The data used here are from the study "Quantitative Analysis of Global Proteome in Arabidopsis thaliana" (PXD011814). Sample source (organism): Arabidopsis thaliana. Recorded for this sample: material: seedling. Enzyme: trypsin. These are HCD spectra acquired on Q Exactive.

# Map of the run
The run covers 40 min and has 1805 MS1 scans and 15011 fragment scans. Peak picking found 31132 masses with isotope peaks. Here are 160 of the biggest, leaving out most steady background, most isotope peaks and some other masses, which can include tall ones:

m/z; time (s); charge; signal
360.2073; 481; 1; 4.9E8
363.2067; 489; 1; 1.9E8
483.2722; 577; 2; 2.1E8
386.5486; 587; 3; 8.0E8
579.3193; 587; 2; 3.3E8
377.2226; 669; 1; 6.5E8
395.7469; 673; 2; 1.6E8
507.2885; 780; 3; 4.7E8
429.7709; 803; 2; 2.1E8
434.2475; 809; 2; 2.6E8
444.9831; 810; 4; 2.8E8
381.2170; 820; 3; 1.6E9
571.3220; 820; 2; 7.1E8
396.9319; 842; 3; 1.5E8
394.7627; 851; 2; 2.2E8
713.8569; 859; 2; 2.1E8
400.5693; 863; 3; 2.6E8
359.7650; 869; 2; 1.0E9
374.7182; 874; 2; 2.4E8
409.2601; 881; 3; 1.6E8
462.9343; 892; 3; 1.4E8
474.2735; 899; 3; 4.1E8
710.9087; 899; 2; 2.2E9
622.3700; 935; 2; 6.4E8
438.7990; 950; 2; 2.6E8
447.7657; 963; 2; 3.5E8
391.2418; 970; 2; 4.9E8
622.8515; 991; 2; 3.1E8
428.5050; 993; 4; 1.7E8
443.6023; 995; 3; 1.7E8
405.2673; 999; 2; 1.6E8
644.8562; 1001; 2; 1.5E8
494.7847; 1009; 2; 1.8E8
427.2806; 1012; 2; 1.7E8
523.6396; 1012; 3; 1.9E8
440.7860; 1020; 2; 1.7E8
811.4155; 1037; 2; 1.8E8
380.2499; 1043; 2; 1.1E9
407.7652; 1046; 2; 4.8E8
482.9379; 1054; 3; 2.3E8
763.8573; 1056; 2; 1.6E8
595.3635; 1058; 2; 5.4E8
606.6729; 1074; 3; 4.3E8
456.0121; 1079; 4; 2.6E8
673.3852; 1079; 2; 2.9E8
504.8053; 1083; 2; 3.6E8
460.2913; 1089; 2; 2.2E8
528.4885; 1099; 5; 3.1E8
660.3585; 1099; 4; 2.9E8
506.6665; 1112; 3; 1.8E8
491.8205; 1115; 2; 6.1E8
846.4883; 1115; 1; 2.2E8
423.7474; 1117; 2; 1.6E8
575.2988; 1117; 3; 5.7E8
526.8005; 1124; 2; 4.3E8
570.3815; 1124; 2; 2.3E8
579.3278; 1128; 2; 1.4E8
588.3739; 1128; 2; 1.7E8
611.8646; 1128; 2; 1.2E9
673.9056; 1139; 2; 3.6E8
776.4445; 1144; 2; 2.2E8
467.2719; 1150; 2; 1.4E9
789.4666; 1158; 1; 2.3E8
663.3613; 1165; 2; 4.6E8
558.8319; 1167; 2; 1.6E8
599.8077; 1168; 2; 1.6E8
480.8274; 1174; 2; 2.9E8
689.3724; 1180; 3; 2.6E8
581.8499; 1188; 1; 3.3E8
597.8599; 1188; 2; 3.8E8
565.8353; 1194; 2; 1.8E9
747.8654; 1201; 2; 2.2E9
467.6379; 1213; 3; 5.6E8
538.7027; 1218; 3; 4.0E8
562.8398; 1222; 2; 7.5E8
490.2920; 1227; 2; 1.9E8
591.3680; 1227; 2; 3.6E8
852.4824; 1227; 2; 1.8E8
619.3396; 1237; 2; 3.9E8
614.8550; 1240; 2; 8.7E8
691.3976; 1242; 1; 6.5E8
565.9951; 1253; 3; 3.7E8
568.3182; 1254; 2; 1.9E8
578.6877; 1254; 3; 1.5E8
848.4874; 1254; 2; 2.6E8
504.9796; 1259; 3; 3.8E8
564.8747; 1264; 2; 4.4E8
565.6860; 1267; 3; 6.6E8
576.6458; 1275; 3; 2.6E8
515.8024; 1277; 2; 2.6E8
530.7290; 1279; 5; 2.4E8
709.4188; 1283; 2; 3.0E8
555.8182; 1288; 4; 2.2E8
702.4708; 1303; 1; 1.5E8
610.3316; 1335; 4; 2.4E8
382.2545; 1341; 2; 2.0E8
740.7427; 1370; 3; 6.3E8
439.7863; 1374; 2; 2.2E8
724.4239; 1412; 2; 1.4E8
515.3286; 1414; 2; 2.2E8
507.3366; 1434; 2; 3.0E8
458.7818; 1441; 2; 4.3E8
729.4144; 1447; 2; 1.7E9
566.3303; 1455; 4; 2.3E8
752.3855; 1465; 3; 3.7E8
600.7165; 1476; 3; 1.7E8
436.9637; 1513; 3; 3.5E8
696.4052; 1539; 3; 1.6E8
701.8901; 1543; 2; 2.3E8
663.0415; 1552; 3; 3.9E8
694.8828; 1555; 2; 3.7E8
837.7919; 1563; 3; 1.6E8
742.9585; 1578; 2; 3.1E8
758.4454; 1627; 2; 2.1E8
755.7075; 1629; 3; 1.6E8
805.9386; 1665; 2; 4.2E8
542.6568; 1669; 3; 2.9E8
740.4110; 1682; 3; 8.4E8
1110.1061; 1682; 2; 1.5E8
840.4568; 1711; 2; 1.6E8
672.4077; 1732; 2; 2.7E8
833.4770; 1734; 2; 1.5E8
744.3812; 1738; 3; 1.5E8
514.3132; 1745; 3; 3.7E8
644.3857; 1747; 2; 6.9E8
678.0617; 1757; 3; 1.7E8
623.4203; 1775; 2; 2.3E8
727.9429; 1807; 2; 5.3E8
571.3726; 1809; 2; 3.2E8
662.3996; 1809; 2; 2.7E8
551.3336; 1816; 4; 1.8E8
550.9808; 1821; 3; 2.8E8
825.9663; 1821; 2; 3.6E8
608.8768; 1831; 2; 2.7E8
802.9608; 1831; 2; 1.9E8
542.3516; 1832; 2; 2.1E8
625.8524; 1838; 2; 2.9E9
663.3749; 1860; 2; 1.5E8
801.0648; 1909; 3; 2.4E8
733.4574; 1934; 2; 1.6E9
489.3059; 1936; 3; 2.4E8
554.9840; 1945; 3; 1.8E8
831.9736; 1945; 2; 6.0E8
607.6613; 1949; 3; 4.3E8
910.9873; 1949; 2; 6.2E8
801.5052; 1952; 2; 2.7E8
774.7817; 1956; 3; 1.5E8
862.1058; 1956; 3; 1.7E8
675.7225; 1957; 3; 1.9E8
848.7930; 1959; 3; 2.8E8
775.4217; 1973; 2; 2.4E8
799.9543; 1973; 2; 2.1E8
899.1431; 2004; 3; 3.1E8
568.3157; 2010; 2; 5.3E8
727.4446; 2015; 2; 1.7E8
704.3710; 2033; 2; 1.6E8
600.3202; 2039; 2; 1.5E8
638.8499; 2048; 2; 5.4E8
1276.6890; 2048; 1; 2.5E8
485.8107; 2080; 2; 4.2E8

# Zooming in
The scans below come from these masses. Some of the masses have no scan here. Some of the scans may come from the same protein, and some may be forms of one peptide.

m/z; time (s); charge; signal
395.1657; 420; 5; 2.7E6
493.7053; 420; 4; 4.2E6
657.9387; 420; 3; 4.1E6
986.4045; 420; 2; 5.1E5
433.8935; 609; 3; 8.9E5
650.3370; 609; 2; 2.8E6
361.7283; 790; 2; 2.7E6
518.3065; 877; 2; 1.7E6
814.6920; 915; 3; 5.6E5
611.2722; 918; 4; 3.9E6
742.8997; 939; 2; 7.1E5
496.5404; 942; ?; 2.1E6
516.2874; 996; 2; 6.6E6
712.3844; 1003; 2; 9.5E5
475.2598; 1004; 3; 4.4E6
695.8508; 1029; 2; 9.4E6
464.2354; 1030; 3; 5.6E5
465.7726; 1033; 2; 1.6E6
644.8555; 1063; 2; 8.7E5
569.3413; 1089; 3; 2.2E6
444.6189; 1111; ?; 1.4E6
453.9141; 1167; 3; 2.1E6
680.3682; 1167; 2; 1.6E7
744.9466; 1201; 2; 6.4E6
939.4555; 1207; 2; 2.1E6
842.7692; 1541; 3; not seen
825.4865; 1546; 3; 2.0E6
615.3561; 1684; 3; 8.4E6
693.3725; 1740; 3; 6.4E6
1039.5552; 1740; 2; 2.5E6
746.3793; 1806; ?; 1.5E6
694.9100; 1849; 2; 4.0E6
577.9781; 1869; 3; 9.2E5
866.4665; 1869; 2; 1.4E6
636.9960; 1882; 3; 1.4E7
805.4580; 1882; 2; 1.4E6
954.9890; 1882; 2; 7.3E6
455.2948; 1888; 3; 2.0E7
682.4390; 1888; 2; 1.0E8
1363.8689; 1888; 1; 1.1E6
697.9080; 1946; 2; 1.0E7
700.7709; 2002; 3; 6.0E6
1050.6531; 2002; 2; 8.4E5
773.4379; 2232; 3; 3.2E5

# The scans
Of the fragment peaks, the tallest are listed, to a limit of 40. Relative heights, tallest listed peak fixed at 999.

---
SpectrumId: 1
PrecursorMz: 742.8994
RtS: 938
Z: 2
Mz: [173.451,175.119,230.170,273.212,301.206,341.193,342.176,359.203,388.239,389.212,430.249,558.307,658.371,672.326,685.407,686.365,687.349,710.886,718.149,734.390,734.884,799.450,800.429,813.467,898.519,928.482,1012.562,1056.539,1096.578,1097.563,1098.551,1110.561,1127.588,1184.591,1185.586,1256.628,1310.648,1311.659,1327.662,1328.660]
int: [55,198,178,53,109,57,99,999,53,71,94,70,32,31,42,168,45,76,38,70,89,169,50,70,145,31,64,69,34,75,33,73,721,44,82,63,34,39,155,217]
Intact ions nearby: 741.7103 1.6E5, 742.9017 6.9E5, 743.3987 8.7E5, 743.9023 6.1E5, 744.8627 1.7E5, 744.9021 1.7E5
Shortlist:
1. [TMT6plex]-ASPTVQPADVDR | 99%
Ions assigned:
ion	m/z
y1	175.119
cleaved tag	230.170
b1	301.206
y10	1097.563
y3	389.212
b6	813.467
p-NH3 2+	734.390
b2	388.239
a1	273.212
y11	1184.591
b5	685.407
b9	1096.578
y6	672.326

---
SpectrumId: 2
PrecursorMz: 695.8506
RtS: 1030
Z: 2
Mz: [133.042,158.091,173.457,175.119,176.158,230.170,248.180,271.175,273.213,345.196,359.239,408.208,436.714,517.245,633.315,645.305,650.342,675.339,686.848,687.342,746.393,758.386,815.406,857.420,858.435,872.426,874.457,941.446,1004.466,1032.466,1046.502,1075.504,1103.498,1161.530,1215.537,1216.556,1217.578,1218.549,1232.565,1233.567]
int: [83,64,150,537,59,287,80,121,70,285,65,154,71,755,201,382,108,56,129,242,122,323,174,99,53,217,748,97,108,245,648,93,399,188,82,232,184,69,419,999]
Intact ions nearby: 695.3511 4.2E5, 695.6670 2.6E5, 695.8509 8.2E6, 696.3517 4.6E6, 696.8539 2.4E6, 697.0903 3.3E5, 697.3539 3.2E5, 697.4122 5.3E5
Shortlist:
1. [TMT6plex]-DGDQLGGC[Carbamidomethyl]AIR | 99%
Ions assigned:
ion	m/z
b3	517.245
y8	874.457
y10	1046.502
y1	175.119
b9	1103.498
b4	645.305
b5	758.386
cleaved tag	230.170
b1	345.196
b8	1032.466
p-NH3 2+	687.342
b7	872.426
y6	633.315
b6	815.406
p-H2O 2+	686.848
y7	746.393
y2-NH3	271.175
a8	1004.466
y8-NH3	857.420
a9	1075.504
C(cam) immonium	133.042
y3	359.239
y1-NH3	158.091

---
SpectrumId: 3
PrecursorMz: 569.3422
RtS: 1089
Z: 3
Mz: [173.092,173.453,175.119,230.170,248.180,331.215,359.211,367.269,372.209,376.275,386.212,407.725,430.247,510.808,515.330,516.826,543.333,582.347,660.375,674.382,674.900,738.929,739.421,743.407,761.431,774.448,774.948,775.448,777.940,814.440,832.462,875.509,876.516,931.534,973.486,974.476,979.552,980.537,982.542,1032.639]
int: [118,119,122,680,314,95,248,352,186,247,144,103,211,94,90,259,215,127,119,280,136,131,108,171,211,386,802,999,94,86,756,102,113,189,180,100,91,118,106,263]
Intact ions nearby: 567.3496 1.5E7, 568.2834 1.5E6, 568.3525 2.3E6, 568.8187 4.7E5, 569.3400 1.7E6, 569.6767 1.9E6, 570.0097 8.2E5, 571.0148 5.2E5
Shortlist:
1. [TMT6plex]-EAIMPSDK[TMT6plex]K[TMT6plex] | 99%
Ions assigned:
ion	m/z
cleaved tag	230.170
y2 2+	367.269
b4	674.382
y5	1032.639
y5 2+	516.826
b1	359.211
y1	376.275
b3	543.333
b2	430.247
b7	973.486
y6 2+	582.347
a1	331.215
a3	515.330

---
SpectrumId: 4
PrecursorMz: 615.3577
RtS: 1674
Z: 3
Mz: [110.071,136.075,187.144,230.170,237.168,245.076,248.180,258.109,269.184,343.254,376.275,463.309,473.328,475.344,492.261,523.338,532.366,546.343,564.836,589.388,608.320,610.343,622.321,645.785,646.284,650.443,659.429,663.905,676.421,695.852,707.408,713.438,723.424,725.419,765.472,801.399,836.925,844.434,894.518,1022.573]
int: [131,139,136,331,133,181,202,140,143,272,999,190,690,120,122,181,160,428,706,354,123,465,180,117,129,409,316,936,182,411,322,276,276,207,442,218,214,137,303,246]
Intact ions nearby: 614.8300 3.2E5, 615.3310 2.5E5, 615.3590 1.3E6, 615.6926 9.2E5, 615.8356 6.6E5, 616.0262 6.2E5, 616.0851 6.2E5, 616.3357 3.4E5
Shortlist:
1. [TMT6plex]-LPPIDEQVISM[Oxidation]K[TMT6plex] | 99%
Ions assigned:
ion	m/z
y1	376.275
y3	610.343
b5	765.472
y3-CH4SO	546.343
b4	650.443
cleaved tag	230.170
y4-CH4SO	659.429
b6	894.518
y4	723.424
b1	343.254
b7	1022.573

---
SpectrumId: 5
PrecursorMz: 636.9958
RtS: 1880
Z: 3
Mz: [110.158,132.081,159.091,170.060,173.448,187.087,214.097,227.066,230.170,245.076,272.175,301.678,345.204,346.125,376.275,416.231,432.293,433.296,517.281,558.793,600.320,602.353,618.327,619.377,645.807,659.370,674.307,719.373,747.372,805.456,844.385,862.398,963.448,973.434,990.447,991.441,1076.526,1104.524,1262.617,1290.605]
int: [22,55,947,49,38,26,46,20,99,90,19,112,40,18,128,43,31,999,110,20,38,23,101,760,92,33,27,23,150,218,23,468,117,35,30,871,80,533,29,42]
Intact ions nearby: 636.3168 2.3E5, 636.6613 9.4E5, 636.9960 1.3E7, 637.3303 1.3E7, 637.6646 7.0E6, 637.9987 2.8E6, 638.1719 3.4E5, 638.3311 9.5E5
Shortlist:
1. [TMT6plex]-DATTEDELWWGK[TMT6plex] | 99%
Ions assigned:
ion	m/z
y2	433.296
W immonium	159.091
b7	991.441
y3	619.377
b8	1104.524
b6	862.398
y4	805.456
b5	747.372
y1	376.275
a7	963.448
y3-NH3 2+	301.678
b3	517.281
b4	618.327
cleaved tag	230.170
internal ED	245.076
a8	1076.526
b2	416.231
b9	1290.605
b4-H2O	600.320
b7-H2O	973.434
a9	1262.617
a5	719.373
b6-H2O	844.385
y3-NH3	602.353
internal ED-H2O	227.066
internal TED	346.125

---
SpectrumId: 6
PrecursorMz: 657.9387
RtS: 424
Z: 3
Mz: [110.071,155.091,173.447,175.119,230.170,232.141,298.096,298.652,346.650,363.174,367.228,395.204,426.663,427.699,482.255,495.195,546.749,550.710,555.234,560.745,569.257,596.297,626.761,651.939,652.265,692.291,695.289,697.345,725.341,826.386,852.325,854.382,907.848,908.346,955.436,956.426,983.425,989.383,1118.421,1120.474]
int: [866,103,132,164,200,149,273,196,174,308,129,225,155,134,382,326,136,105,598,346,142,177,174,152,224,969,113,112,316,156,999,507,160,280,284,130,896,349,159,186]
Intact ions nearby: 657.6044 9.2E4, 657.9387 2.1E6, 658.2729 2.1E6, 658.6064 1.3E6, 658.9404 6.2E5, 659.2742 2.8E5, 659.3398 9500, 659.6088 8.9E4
Shortlist:
1. [TMT6plex]-HDNEEEHC[Carbamidomethyl]HC[Carbamidomethyl]YGR | 99%
Ions assigned:
ion	m/z
y6	852.325
y5	692.291
b6	983.425
H immonium	110.071
y4	555.234
b5	854.382
b2	482.255
y7	989.383
b7 2+	560.745
y7 2+	495.195
b4	725.341
b4 2+	363.174
a6	955.436
internal HC[Carbamidomethyl]	298.096
y3	395.204
p-NH3 3+	652.265
cleaved tag	230.170
b3 2+	298.652
b7	1120.474
b3	596.297
y5 2+	346.650
y1	175.119
y8	1118.421
a5	826.386
y6 2+	426.663
p-H2O 3+	651.939
y2	232.141
b5 2+	427.699
b1	367.228
a4	697.345
y8-H2O 2+	550.710

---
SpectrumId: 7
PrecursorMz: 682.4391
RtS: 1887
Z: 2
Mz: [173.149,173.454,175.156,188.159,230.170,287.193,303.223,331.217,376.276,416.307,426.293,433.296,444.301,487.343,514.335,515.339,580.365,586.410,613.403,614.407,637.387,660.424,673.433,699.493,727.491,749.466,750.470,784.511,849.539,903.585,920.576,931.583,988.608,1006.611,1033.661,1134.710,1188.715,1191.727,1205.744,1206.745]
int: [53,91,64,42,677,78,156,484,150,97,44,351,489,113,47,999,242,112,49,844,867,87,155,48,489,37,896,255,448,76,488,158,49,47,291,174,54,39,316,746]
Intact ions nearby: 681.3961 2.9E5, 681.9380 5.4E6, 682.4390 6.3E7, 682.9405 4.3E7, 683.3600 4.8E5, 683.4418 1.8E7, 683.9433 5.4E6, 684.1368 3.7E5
Shortlist:
1. [TMT6plex]-TLAVLGFGK[TMT6plex] | 99%
Ions assigned:
ion	m/z
b3	515.339
y5	750.470
y4	637.387
b4	614.407
cleaved tag	230.170
b5	727.491
b2	444.301
y7	920.576
b1	331.217
y6	849.539
y2	433.296
y8	1033.661
b6	784.511
y3	580.365
b7	931.583
a1	303.223
p-H2O 2+	673.433
y1	376.276
a3	487.343
a4	586.410
a2	416.307
a7	903.585
b8	988.608
a5	699.493
b2-H2O	426.293

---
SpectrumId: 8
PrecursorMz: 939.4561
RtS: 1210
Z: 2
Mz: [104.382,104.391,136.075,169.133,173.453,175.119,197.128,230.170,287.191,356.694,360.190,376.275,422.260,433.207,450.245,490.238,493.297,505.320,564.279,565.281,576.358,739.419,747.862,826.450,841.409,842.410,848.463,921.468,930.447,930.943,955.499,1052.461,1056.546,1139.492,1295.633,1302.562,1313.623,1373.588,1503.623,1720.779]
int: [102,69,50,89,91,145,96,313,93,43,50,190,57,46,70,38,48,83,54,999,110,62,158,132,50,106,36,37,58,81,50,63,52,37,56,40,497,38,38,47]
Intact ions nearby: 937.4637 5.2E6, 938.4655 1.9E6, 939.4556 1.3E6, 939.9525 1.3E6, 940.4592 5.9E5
Shortlist:
1. [TMT6plex]-GYDPC[Carbamidomethyl]TESYAEK[TMT6plex] | 99%
Ions assigned:
ion	m/z
b3	565.281
y9	1313.623
cleaved tag	230.170
y1	376.275
y5	826.450
y3	576.358
b1	287.191
y2	505.320
p-NH3 2+	930.943
b7	1052.461
y4	739.419
p-H2O 2+	930.447
a2	422.260
y9-H2O	1295.633
y7	1056.546
y6	955.499
Y immonium	136.075
b9	1302.562
b10	1373.588
b8	1139.492

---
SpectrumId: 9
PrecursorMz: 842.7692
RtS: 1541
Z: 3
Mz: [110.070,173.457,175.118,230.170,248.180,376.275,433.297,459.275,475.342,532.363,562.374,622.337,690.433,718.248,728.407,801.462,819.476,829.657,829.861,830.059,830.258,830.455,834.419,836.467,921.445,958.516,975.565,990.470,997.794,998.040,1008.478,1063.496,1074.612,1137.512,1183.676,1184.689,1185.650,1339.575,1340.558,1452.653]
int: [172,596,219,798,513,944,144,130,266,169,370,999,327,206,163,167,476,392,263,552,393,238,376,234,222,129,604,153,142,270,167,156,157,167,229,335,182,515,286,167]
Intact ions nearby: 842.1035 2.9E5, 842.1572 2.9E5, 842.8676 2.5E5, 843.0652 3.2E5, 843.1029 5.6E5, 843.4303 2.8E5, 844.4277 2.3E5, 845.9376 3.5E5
Shortlist:
1. [TMT6plex]-QTYPDSSESDLVGVEQSVK[TMT6plex] | 99%
Ions assigned:
ion	m/z
b3	622.337
y1	376.275
cleaved tag	230.170
y7	975.565
b10	1339.575
y5	819.476
b5	834.419
y3	562.374
y4	690.433
y2	475.342
b6	921.445
b11	1452.653
b8	1137.512
y5-H2O	801.462
b7	1008.478
b7-H2O	990.470
b2	459.275

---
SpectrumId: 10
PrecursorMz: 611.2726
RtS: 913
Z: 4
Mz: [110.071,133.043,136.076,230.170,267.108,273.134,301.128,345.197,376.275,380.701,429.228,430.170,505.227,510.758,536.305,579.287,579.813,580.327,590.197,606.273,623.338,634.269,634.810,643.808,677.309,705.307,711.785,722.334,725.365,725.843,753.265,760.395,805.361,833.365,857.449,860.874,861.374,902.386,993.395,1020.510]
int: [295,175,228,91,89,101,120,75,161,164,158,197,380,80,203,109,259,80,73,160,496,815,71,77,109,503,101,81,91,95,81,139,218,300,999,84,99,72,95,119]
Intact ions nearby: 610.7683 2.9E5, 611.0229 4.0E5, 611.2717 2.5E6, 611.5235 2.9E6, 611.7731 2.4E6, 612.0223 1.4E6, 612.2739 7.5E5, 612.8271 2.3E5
Shortlist:
1. [TMT6plex]-DC[Carbamidomethyl]EAQC[Carbamidomethyl]YEHYPHSC[Carbamidomethyl]K[TMT6plex] | 99%
Ions assigned:
ion	m/z
y5	857.449
b3	634.269
b4	705.307
y3	623.338
b2	505.227
b5	833.365
H immonium	110.071
Y immonium	136.076
y10 2+	805.361
y2	536.305
internal YEH	430.170
C(cam) immonium	133.043
y4 2+	380.701
y1	376.275
a3	606.273
y5 2+	429.228
y4	760.395
internal HY	301.128
y6	1020.510
y7 2+	579.287
a4	677.309
b9 2+	711.785
internal HY-CO	273.134
y11-NH3 2+ iso1	861.374
b6	993.395
cleaved tag	230.170
internal EH	267.108
y11-NH3 2+	860.874
y6 2+	510.758
y8 2+	643.808
b1	345.197
y8-H2O 2+	634.810

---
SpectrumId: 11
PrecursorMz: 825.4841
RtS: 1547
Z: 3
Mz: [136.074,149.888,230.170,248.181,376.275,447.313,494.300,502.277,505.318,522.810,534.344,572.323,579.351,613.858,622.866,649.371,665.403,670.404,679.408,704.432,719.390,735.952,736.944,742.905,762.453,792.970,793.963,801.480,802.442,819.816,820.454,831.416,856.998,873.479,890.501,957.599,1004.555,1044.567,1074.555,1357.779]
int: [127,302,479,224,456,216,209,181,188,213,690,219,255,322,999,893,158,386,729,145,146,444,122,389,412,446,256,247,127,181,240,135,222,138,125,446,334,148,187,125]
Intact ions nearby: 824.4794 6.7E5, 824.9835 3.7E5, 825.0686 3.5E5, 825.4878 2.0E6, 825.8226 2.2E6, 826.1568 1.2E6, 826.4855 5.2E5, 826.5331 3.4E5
Shortlist: no reliable match

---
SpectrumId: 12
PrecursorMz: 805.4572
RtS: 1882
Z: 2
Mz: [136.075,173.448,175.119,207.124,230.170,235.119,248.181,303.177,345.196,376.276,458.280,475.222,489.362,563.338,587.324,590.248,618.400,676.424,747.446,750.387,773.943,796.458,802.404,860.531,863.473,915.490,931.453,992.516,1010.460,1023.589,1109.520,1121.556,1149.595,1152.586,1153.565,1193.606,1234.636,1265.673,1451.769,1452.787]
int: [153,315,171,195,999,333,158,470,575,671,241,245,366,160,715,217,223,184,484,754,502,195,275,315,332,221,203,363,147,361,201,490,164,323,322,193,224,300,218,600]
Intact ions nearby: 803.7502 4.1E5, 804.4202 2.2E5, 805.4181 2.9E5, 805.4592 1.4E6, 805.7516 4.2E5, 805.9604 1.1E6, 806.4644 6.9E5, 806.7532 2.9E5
Shortlist:
1. [TMT6plex]-DLEYIEELK[TMT6plex] | 99%
Ions assigned:
ion	m/z
cleaved tag	230.170
b4	750.387
b3	587.324
y1	376.276
b1	345.196
b7	1121.556
y4	747.446
y2	489.362
b6	992.516
y6	1023.589
b5	863.473
y5	860.531
b2	458.280
b8	1234.636
y3	618.400
p-H2O 2+	796.458
Y immonium	136.075

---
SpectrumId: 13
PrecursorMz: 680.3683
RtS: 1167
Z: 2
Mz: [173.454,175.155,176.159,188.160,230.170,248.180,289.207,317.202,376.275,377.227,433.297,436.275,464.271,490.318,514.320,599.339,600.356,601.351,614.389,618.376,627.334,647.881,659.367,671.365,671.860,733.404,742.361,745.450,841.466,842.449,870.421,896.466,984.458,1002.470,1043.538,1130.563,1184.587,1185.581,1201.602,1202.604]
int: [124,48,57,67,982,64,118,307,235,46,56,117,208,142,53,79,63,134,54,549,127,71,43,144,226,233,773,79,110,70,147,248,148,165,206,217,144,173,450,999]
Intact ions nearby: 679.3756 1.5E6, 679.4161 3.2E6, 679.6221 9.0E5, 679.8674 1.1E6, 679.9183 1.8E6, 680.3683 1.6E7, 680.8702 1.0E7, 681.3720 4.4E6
Shortlist:
1. [TMT6plex]-SFYDQNK[TMT6plex] | 99%
Ions assigned:
ion	m/z
cleaved tag	230.170
b4	742.361
y3	618.376
b1	317.202
y5	896.466
y1	376.275
y4	733.404
p-NH3 2+	671.860
b2	464.271
y6	1043.538
b6	984.458
b5	870.421
p-H2O 2+	671.365
y2	490.318
y3-NH3	601.351
b3	627.334
a1	289.207
a2	436.275
a3	599.339

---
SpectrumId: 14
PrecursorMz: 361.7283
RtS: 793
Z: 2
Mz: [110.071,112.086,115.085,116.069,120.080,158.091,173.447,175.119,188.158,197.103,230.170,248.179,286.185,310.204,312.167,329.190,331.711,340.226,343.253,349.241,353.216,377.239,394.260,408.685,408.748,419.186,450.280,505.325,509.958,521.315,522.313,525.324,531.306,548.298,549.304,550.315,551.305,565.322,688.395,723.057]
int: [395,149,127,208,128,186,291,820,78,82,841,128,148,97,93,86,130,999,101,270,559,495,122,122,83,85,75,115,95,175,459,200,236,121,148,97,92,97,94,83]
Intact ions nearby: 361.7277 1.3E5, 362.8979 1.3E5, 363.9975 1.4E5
Shortlist: not identified

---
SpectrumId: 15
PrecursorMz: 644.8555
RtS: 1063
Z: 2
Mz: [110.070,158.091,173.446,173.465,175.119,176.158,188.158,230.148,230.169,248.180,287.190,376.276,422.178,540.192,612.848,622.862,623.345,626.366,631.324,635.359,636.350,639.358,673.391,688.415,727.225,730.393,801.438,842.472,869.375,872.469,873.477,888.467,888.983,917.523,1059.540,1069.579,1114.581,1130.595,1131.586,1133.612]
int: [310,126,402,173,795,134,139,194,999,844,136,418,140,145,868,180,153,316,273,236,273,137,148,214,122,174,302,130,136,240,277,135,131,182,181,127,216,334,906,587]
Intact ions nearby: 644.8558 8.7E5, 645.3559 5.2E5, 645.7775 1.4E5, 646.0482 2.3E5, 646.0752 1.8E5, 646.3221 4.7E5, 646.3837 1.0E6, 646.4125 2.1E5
Shortlist:
1. [TMT6plex]-GETNVAALER | 90%
Ions assigned:
ion	m/z
cleaved tag	230.169
y1	175.119
b6	801.438
y8	873.477
p-NH3 2+	636.350
b4	631.324
b7	872.469
b9	1114.581
b5	730.393
b1	287.190
y1-NH3	158.091

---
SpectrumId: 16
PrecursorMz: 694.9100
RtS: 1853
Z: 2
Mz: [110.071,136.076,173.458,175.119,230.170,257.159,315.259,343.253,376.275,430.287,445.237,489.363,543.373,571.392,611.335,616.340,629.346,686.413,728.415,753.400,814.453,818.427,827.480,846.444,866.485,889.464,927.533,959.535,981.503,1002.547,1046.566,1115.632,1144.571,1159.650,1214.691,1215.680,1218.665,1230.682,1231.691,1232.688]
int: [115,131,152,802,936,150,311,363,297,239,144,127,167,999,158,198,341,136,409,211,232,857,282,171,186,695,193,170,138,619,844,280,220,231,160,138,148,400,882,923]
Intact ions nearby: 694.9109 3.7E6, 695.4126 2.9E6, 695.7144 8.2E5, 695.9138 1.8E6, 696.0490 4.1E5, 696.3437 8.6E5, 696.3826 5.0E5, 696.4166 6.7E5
Shortlist:
1. [TMT6plex]-ISLC[Carbamidomethyl]DALIVR | 99%
Ions assigned:
ion	m/z
y5	571.392
cleaved tag	230.170
b5	818.427
y9	1046.566
y1	175.119
b6	889.464
b7	1002.547
b1	343.253
a1	315.259
b8	1115.632
b2	430.287
y7	846.444
y8	959.535
b3	543.373
b9	1214.691
y2-NH3	257.159
y6	686.413

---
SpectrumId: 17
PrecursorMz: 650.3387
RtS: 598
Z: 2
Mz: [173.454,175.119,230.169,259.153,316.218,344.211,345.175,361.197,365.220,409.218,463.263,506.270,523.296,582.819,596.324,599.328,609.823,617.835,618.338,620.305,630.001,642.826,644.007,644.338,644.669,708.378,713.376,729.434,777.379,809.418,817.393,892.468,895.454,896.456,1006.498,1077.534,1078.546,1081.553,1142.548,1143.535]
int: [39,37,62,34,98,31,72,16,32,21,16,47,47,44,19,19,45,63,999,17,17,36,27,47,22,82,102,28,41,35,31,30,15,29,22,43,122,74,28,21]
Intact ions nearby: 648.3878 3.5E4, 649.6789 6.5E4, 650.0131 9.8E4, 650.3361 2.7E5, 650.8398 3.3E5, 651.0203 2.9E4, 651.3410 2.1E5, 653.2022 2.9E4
Shortlist:
1. [TMT6plex]-NM[Oxidation]TANPPGPR | 99%
Ions assigned:
ion	m/z
p-CH4SO 2+	618.338
b5-CH4SO	713.376
a1	316.218
y7	708.378
cleaved tag	230.169
y5	523.296
y5-NH3	506.270
b5	777.379
y1	175.119
y8	809.418
b1	344.211
y4-NH3	409.218
y6-NH3	620.305

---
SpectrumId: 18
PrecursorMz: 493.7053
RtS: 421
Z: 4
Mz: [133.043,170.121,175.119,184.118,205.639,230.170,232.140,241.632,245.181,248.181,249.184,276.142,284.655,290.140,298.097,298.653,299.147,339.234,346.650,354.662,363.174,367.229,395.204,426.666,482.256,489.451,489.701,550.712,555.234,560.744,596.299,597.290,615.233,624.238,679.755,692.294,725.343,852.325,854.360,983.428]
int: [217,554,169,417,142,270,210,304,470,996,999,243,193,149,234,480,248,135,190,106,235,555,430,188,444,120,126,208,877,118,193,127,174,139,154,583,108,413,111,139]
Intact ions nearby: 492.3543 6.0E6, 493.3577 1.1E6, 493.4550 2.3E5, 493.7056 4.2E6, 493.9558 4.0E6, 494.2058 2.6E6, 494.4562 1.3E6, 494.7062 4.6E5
Same neutral mass as scan 6, at another charge and at about the same time. Shared peaks include scan 6's y1, y2, y3, y4, y5, y5 2+, y6 and y6 2+.
Shortlist:
1. [TMT6plex]-HDNEEEHC[Carbamidomethyl]HC[Carbamidomethyl]YGR | 99%
Ions assigned:
ion	m/z
y4	555.234
y5	692.294
b1	367.229
b3 2+	298.653
b2	482.256
y3	395.204
b1 2+	184.118
y6	852.325
b2 2+	241.632
cleaved tag	230.170
b4 2+	363.174
internal HC[Carbamidomethyl]	298.097
C(cam) immonium	133.043
y2	232.140
y8-H2O 2+	550.712
b3	596.299
y5 2+	346.650
y6 2+	426.666
y9-H2O 2+	615.233
y1	175.119
y10-H2O 2+	679.755
b3-NH3 2+	290.140
y9 2+	624.238
b6	983.428
a1	339.234
p-NH3 4+ iso1	489.701
p-NH3 4+	489.451
b7 2+	560.744
b4	725.343
b4-NH3 2+	354.662

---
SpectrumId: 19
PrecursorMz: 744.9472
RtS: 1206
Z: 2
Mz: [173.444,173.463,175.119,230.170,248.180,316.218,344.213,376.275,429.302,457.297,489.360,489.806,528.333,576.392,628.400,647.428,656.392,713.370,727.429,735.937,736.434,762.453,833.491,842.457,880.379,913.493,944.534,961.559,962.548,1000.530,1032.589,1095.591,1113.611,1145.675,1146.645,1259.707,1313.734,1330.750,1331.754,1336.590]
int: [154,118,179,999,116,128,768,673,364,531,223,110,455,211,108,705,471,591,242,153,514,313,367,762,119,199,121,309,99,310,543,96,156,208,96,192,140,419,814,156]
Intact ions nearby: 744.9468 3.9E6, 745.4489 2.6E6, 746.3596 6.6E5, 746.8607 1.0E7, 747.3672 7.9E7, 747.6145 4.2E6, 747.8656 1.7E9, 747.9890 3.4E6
Shortlist:
1. [TMT6plex]-NIAQADASIK[TMT6plex] | 90%
Ions assigned:
ion	m/z
cleaved tag	230.170
b1	344.213
b6	842.457
y4	647.428
y1	376.275
y8	1032.589
b2	457.297
p-NH3 2+	736.434
b4	656.392
b3	528.333
y6	833.491
a2	429.302
y5	762.453
b8	1000.530
y7	961.559
b5	727.429
y2	489.360
y3	576.392
y9	1145.675
b7	913.493
b9	1113.611
p-H2O 2+	735.937
a1	316.218
a4	628.400
b9-H2O	1095.591

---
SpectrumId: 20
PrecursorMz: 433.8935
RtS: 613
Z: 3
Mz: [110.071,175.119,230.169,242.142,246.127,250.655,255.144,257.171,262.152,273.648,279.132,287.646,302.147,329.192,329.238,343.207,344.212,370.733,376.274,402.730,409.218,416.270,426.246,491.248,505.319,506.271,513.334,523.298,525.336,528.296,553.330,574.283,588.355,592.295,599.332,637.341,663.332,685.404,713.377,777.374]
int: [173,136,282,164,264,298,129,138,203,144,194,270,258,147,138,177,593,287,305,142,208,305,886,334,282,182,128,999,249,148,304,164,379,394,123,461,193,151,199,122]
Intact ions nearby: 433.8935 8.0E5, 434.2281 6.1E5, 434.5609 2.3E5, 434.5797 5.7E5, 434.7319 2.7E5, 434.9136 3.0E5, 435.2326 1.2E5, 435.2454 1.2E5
The same neutral mass as scan 17, at another charge and at about the same time. Shared peaks include that scan's b1, b5, y1 and y5.
Shortlist:
1. [TMT6plex]-NM[Oxidation]TANPPGPR | 99%
Ions assigned:
ion	m/z
y5	523.298
y4	426.246
b1	344.212
y6	637.341
b3	592.295
b2	491.248
cleaved tag	230.169
y4-NH3	409.218
y5 2+	262.152
b5-CH4SO	713.377
b4	663.332
y5-NH3	506.271
b3-H2O	574.283
b3-CH4SO	528.296
y3	329.192
y1	175.119
y2-NH3	255.144
b4-CH4SO	599.332
b5	777.374

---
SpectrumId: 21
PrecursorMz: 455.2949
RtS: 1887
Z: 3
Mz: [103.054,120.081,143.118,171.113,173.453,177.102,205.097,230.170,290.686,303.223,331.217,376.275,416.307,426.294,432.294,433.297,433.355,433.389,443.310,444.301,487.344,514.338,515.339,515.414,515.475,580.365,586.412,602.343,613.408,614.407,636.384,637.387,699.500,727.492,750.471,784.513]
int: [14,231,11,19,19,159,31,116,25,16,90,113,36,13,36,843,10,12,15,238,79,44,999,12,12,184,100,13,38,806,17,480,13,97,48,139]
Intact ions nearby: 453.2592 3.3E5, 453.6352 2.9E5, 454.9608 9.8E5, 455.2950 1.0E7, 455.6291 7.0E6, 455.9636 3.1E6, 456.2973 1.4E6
Same neutral mass as scan 7, at another charge and at about the same time. Shared peaks include scan 7's b4, b5, b6, y1, y2, y3, y4 and y5.
Shortlist:
1. [TMT6plex]-TLAVLGFGK[TMT6plex] | 99%
Ions assigned:
ion	m/z
b3	515.339
y2	433.297
b4	614.407
y4	637.387
b2	444.301
F immonium	120.081
y3	580.365
internal GF-CO	177.102
b6	784.513
cleaved tag	230.170
y1	376.275
a4	586.412
b5	727.492
b1	331.217
a3	487.344
y5	750.471
a2	416.307
internal GF	205.097
y3 2+	290.686
internal AV	171.113
a1	303.223
a5	699.500
b2-H2O	426.294
internal AV-CO	143.118

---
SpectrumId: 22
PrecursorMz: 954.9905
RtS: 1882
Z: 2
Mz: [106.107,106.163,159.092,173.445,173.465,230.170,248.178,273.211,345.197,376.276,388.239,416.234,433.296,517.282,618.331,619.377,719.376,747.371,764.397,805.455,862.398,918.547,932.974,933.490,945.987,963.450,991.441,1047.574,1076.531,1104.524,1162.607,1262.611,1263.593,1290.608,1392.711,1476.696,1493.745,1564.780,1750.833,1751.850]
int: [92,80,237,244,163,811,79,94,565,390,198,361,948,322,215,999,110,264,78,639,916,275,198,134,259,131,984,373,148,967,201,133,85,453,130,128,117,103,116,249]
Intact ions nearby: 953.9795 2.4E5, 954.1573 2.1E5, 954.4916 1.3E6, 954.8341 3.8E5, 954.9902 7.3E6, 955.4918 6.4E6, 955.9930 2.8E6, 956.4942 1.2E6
The same neutral mass as scan 5, in a different charge state and at about the same time. Recurring here: scan 5's b6, b7, b8, b9, y1, y2, y3 and y4.
Shortlist:
1. [TMT6plex]-DATTEDELWWGK[TMT6plex] | 99%
Ions assigned:
ion	m/z
y3	619.377
b7	991.441
b8	1104.524
y2	433.296
b6	862.398
cleaved tag	230.170
y4	805.455
b1	345.197
b9	1290.608
y1	376.276
y6	1047.574
b2	416.234
b3	517.282
y5	918.547
b5	747.371
p-H2O 2+	945.987
W immonium	159.092
b4	618.331
y7	1162.607
a2	388.239
a8	1076.531
a9	1262.611
a7	963.450
y9	1392.711
b10	1476.696
y10	1493.745
a5	719.376
y11	1564.780

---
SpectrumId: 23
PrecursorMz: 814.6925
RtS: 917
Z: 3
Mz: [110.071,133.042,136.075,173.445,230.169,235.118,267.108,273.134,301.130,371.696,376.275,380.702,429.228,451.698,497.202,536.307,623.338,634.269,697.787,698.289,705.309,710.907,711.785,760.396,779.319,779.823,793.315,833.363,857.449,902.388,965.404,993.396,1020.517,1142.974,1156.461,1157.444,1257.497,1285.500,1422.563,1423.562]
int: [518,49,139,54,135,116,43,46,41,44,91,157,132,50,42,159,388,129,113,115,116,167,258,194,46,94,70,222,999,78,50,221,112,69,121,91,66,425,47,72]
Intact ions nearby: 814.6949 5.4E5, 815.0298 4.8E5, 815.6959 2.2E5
Same neutral mass as scan 10, in a different charge state and at about the same time. The peaks in common include that scan's y1, y2, y3, y4, y4 2+, y5, y5 2+ and y6.
Shortlist:
1. [TMT6plex]-DC[Carbamidomethyl]EAQC[Carbamidomethyl]YEHYPHSC[Carbamidomethyl]K[TMT6plex] | 99%
Ions assigned:
ion	m/z
y5	857.449
H immonium	110.071
b8	1285.500
y3	623.338
b9 2+	711.785
b5	833.363
b6	993.396
y4	760.396
y2	536.307
y4 2+	380.702
Y immonium	136.075
cleaved tag	230.169
y5 2+	429.228
b3	634.269
b7	1156.461
internal PH	235.118
b4	705.309
y6	1020.517
y1	376.275
b9 iso1	1423.562
b10 2+	793.315
a6	965.404
C(cam) immonium	133.042
b9	1422.563
internal HY-CO	273.134
y4-H2O 2+	371.696
internal EH	267.108
internal HY	301.130

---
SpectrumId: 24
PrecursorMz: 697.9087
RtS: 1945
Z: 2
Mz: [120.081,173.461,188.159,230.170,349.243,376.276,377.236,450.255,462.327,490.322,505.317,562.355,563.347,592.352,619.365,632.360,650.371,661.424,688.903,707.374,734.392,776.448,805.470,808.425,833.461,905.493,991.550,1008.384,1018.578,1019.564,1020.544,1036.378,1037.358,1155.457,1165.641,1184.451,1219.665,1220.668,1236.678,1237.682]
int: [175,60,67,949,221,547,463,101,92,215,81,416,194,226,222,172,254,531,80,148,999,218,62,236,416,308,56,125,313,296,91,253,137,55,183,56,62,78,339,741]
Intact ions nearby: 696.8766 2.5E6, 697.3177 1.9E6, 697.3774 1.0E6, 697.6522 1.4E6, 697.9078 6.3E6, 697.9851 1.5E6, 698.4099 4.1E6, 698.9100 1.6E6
Shortlist:
1. [TMT6plex]-FIEDVWK[TMT6plex] | 99%
Ions assigned:
ion	m/z
b4	734.392
cleaved tag	230.170
y1	376.276
y3	661.424
b1	377.236
y2	562.355
b5	833.461
y6	1018.578
y5	905.493
b3	619.365
a1	349.243
y4	776.448
b2	490.322
F immonium	120.081
a2	462.327
p-H2O 2+	688.903
a5	805.470

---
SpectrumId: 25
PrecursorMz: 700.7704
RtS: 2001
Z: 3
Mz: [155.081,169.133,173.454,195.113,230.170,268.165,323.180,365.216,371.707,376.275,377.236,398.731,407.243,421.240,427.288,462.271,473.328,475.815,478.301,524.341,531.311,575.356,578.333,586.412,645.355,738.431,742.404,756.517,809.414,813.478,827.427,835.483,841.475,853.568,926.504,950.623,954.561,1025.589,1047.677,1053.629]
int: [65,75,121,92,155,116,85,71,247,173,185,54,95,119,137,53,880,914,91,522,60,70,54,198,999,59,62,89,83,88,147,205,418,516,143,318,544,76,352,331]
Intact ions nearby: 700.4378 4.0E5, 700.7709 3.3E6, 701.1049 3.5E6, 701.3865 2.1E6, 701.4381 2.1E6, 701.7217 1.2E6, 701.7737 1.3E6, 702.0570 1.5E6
Shortlist:
1. [TMT6plex]-FPGNPVLVPPPGILPK[TMT6plex] | 99%
Ions assigned:
ion	m/z
b4	645.355
y7 2+	475.815
y2	473.328
b7	954.561
y8 2+	524.341
y6	853.568
b6	841.475
y8	1047.677
b8	1053.629
y7	950.623
y3	586.412
b1	377.236
y1	376.275
cleaved tag	230.170
y6 2+	427.288
internal PGI	268.165
internal PP	195.113
internal PPGIL	478.301
y5	756.517
a6	813.478
internal PPGI	365.216
y15 3+	575.356
internal PG	155.081
b5	742.404
b3	531.311
internal PGNPVL	578.333
internal PPPGI	462.271

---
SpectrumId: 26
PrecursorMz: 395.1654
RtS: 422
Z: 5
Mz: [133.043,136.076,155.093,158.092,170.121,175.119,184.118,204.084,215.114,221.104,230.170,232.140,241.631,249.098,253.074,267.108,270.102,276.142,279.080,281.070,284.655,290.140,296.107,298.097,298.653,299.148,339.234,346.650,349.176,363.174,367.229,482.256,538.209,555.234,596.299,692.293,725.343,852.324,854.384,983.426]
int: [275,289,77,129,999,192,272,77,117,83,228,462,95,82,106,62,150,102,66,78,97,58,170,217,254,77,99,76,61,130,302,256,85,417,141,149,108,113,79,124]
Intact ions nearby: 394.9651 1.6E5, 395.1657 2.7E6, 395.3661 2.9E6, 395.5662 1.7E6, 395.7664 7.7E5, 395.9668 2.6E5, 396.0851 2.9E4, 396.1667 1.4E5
Same neutral mass as scan 18, in a different charge state and at about the same time. The peaks in common include that scan's b4 2+, b6, y1, y2, y4, y5, y5 2+ and y6.
Shortlist:
1. [TMT6plex]-HDNEEEHC[Carbamidomethyl]HC[Carbamidomethyl]YGR | 99%
Ions assigned:
ion	m/z
y2	232.140
y4	555.234
b1	367.229
Y immonium	136.076
C(cam) immonium	133.043
b1 2+	184.118
b2	482.256
b3 2+	298.653
cleaved tag	230.170
internal HC[Carbamidomethyl]	298.097
y1	175.119
internal HC[Carbamidomethyl]-CO	270.102
y5	692.293
b3	596.299
b4 2+	363.174
y1-NH3	158.092
b6	983.426
y2-NH3	215.114
y6	852.324
b4	725.343
a1	339.234
b2 2+	241.631
y4-NH3	538.209
internal EH-H2O	249.098
b5	854.384
y5 2+	346.650
internal EH	267.108
b3-NH3 2+	290.140

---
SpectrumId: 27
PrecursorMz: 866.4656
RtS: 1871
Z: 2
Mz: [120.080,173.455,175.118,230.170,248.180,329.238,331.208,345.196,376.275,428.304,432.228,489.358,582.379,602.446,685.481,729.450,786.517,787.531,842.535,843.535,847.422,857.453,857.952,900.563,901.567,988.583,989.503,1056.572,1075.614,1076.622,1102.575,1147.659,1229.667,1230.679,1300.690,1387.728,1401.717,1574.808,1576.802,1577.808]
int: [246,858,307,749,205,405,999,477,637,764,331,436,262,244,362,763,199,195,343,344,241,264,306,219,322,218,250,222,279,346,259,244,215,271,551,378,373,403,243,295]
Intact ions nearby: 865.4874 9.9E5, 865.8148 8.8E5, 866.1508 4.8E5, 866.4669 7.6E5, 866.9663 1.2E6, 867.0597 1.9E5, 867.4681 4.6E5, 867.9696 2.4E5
Shortlist:
1. [TMT6plex]-DSPFGNAALLADVGR | 99%
Ions assigned:
ion	m/z
y3	331.208
cleaved tag	230.170
y13	1300.690
b1	345.196
y14	1387.728
b12	1401.717
b2	432.228
y1	175.118
p-NH3 2+	857.952
p-H2O 2+	857.453
b9	1102.575
b8	989.503
F immonium	120.080
b6	847.422
y11	1056.572

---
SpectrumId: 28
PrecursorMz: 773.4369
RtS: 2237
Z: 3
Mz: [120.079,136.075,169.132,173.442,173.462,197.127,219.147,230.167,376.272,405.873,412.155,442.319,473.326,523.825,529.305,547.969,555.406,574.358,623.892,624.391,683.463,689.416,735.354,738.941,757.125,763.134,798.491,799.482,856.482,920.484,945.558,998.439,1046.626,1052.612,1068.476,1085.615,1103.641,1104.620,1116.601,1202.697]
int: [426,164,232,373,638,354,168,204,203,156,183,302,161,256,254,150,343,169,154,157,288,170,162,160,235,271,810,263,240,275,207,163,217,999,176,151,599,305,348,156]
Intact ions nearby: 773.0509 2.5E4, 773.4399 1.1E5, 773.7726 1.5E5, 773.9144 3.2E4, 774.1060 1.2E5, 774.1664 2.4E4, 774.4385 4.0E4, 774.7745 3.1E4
Shortlist:
1. [TMT6plex]-VILQDFTGVPVLVDLASM[Oxidation]R | 99%
Ions assigned:
ion	m/z
y10-CH4SO	1052.612
b5	798.491
F immonium	120.079
y10	1116.601
b3	555.406
b2	442.319
b4	683.463
y8	920.484
y5-CH4SO	529.305
y8-CH4SO	856.482
b6	945.558
cleaved tag	230.167
b9	1202.697
b8-H2O	1085.615

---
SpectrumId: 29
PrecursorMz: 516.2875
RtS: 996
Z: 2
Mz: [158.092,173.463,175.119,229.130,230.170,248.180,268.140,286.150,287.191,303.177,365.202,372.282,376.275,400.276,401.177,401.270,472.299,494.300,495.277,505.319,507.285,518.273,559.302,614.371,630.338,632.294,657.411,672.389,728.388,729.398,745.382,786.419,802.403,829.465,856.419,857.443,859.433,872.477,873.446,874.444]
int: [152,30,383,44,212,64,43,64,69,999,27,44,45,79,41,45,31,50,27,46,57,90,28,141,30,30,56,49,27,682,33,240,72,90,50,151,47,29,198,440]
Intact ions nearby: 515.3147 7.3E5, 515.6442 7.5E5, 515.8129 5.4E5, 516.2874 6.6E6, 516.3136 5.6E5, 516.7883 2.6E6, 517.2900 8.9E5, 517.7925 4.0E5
Shortlist:
1. [TMT6plex]-GLDVDGAR | 99%
Ions assigned:
ion	m/z
y3	303.177
b5	729.398
y1	175.119
b6	786.419
cleaved tag	230.170
y1-NH3	158.092
b4	614.371
b2	400.276
b1	287.191
y3-NH3	286.150
p-H2O 2+	507.285
y2-NH3	229.130
a2	372.282
y4-NH3	401.177
y7	745.382
y6	632.294

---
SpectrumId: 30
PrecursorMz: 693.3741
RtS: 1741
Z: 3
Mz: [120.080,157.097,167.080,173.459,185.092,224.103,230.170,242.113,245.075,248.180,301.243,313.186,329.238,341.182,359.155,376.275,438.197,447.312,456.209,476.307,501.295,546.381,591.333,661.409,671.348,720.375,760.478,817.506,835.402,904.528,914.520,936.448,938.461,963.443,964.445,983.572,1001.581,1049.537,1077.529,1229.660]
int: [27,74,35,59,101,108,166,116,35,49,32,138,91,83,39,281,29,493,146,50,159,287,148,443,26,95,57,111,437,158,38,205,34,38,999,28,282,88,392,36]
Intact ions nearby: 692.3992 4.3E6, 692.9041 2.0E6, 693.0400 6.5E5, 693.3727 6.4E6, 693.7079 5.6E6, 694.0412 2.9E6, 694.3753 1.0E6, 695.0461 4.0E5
Shortlist:
1. [TMT6plex]-VFDEDEIPSGVDVAK[TMT6plex] | 99%
Ions assigned:
ion	m/z
b6	964.445
y2	447.312
y4	661.409
b5	835.402
b7	1077.529
y3	546.381
y8	1001.581
y1	376.275
a6	936.448
cleaved tag	230.170
y8 2+	501.295
y7	904.528
b3	591.333
internal PSGVD	456.209
internal PSG	242.113
internal PSG-H2O	224.103
internal PS	185.092
b4	720.375
b1	329.238
a7	1049.537
internal PSGV	341.182
internal GV	157.097
y5	760.478
b2	476.307
internal SGVD	359.155
internal DE	245.075
internal PS-H2O	167.080
a1	301.243
y8-H2O	983.572
F immonium	120.080

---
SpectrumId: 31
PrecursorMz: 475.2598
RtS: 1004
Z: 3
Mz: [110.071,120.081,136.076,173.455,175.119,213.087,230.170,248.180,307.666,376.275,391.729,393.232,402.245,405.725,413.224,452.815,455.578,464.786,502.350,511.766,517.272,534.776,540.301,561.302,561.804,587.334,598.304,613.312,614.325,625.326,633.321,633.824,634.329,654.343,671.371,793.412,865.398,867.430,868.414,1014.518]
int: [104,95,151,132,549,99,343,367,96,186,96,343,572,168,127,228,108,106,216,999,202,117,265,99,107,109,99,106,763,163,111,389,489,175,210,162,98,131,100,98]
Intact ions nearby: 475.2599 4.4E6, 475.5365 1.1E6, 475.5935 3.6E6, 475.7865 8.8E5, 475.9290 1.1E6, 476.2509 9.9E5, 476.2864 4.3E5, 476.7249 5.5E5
Shortlist:
1. [TMT6plex]-YFNRPDVQR | 99%
Ions assigned:
ion	m/z
b6 2+	511.766
y5	614.325
y3	402.245
y1	175.119
cleaved tag	230.170
b1	393.232
b2	540.301
y4	517.272
b3	654.343
b4 2+	405.725
b8 2+	625.326
b4-NH3	793.412
Y immonium	136.076
b7 2+ iso1	561.804
b7 2+	561.302
internal PD	213.087
y8-NH3	1014.518
y5 2+	307.666
F immonium	120.081

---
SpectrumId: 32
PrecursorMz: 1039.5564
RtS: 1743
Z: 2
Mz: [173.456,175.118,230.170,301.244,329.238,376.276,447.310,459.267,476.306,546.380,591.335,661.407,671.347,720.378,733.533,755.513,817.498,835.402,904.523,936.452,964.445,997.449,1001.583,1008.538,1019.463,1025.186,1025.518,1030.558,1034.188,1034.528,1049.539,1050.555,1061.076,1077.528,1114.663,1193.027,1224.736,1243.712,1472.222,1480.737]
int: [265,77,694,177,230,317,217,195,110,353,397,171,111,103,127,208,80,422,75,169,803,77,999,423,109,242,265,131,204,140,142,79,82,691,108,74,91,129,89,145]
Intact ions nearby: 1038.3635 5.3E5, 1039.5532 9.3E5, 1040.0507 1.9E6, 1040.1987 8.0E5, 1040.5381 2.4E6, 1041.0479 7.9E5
Same neutral mass as scan 30, in a different charge state and at about the same time. Shared peaks include that scan's b6, b7, y1, y2, y3, y4, y7 and y8.
Shortlist:
1. [TMT6plex]-VFDEDEIPSGVDVAK[TMT6plex] | 99%
Ions assigned:
ion	m/z
y8	1001.583
b6	964.445
cleaved tag	230.170
b7	1077.528
b5	835.402
b3	591.335
y3	546.380
y1	376.276
b1	329.238
y2	447.310
a1	301.244
y4	661.407
a6	936.452
a7	1049.539
p-H2O 2+	1030.558
y10	1243.712
b2	476.306
y9	1114.663
b4	720.378
y6	817.498
y7	904.523

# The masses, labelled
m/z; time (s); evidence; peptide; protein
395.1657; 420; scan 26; [TMT6plex]-HDNEEEHC[Carbamidomethyl]HC[Carbamidomethyl]YGR; At3g05730
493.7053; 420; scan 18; [TMT6plex]-HDNEEEHC[Carbamidomethyl]HC[Carbamidomethyl]YGR; At3g05730
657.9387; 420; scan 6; [TMT6plex]-HDNEEEHC[Carbamidomethyl]HC[Carbamidomethyl]YGR; At3g05730
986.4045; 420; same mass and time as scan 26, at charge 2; [TMT6plex]-HDNEEEHC[Carbamidomethyl]HC[Carbamidomethyl]YGR; At3g05730
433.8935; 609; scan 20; [TMT6plex]-NM[Oxidation]TANPPGPR; ACO2
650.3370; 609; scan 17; [TMT6plex]-NM[Oxidation]TANPPGPR; ACO2
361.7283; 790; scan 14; not assigned; -
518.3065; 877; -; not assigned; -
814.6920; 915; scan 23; [TMT6plex]-DC[Carbamidomethyl]EAQC[Carbamidomethyl]YEHYPHSC[Carbamidomethyl]K[TMT6plex]; At3g05730
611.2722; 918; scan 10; [TMT6plex]-DC[Carbamidomethyl]EAQC[Carbamidomethyl]YEHYPHSC[Carbamidomethyl]K[TMT6plex]; At3g05730
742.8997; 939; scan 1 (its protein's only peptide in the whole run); [TMT6plex]-ASPTVQPADVDR; a variant or close relative of KIN14A (rests on one peptide)
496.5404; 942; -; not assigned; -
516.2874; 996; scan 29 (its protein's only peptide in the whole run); [TMT6plex]-GLDVDGAR; IPK2a (rests on one peptide)
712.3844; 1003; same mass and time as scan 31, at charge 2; [TMT6plex]-YFNRPDVQR; SCPL24
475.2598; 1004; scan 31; [TMT6plex]-YFNRPDVQR; SCPL24
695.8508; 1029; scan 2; [TMT6plex]-DGDQLGGC[Carbamidomethyl]AIR; F20D10.340
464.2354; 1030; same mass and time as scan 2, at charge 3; [TMT6plex]-DGDQLGGC[Carbamidomethyl]AIR; F20D10.340
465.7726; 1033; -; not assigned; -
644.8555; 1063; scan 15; [TMT6plex]-GETNVAALER; AFB3
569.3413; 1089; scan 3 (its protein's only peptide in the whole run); [TMT6plex]-EAIMPSDK[TMT6plex]K[TMT6plex]; MSR2 (rests on one peptide)
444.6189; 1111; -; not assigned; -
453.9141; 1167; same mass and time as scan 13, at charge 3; [TMT6plex]-SFYDQNK[TMT6plex]; BFRUCT4
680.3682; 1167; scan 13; [TMT6plex]-SFYDQNK[TMT6plex]; BFRUCT4
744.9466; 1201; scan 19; [TMT6plex]-NIAQADASIK[TMT6plex]; PGDH3
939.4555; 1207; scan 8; [TMT6plex]-GYDPC[Carbamidomethyl]TESYAEK[TMT6plex]; SCPL24
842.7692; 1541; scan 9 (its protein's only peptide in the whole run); [TMT6plex]-QTYPDSSESDLVGVEQSVK[TMT6plex]; RPP8 (rests on one peptide)
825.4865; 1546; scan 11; not assigned; -
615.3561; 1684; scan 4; [TMT6plex]-LPPIDEQVISM[Oxidation]K[TMT6plex]; GLDH
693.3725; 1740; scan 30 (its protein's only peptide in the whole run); [TMT6plex]-VFDEDEIPSGVDVAK[TMT6plex]; DRT112 (rests on one peptide)
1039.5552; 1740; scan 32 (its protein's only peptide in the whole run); [TMT6plex]-VFDEDEIPSGVDVAK[TMT6plex]; DRT112 (rests on one peptide)
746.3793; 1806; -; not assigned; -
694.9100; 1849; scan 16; [TMT6plex]-ISLC[Carbamidomethyl]DALIVR; PGDH3 (or a close relative)
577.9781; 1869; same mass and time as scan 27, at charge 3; [TMT6plex]-DSPFGNAALLADVGR; AFB3
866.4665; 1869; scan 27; [TMT6plex]-DSPFGNAALLADVGR; AFB3
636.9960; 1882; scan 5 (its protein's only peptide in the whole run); [TMT6plex]-DATTEDELWWGK[TMT6plex]; PCK1 (rests on one peptide)
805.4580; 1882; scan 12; [TMT6plex]-DLEYIEELK[TMT6plex]; GLDH
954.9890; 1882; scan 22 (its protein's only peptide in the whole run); [TMT6plex]-DATTEDELWWGK[TMT6plex]; PCK1 (rests on one peptide)
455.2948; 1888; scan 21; [TMT6plex]-TLAVLGFGK[TMT6plex]; PGDH3 (or a close relative)
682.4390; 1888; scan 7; [TMT6plex]-TLAVLGFGK[TMT6plex]; PGDH3 (or a close relative)
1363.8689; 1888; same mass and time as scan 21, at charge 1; [TMT6plex]-TLAVLGFGK[TMT6plex]; PGDH3 (or a close relative)
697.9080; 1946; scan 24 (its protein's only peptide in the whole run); [TMT6plex]-FIEDVWK[TMT6plex]; UGT74C1 (or a close relative) (rests on one peptide)
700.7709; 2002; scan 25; [TMT6plex]-FPGNPVLVPPPGILPK[TMT6plex]; BFRUCT4
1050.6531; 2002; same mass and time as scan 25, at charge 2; [TMT6plex]-FPGNPVLVPPPGILPK[TMT6plex]; BFRUCT4
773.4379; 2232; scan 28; [TMT6plex]-VILQDFTGVPVLVDLASM[Oxidation]R; ACO2

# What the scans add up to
- Scans 4 and 12: 2 peptides of L-galactono-1,4-lactone dehydrogenase, mitochondrial (GLDH, Q9SU56). These scans cover residues 235-246 and 463-471 of its 610 residues.
- Scans 6, 10, 18, 23 and 26: 2 peptides of Defensin-like protein 205 (At3g05730, Q9M9M3). These scans cover residues 48-62 and 74-86 of its 86 residues.
- Scans 7, 16, 19 and 21: 3 peptides of D-3-phosphoglycerate dehydrogenase 3, chloroplastic (PGDH3, Q9LT69). These scans cover residues 84-93, 160-169 and 187-195 of its 588 residues. 2 of the peptides could also come from a close relative.
- Scans 8 and 31: 2 peptides of Serine carboxypeptidase 24 (SCPL24, Q9M099). These scans cover residues 313-333 of its 465 residues.
- Scans 13 and 25: 2 peptides of Acid beta-fructofuranosidase 4, vacuolar (BFRUCT4, Q39041). These scans cover residues 240-255 and 392-398 of its 664 residues.
- Scans 15 and 27: 2 peptides of Protein AUXIN SIGNALING F-BOX 3 (AFB3, Q9LPW7). These scans cover residues 191-200 and 487-501 of its 577 residues.
- Scans 17, 20 and 28: 2 peptides of Aconitate hydratase 2, mitochondrial (ACO2, Q94A28). These scans cover residues 184-202 and 752-761 of its 995 residues.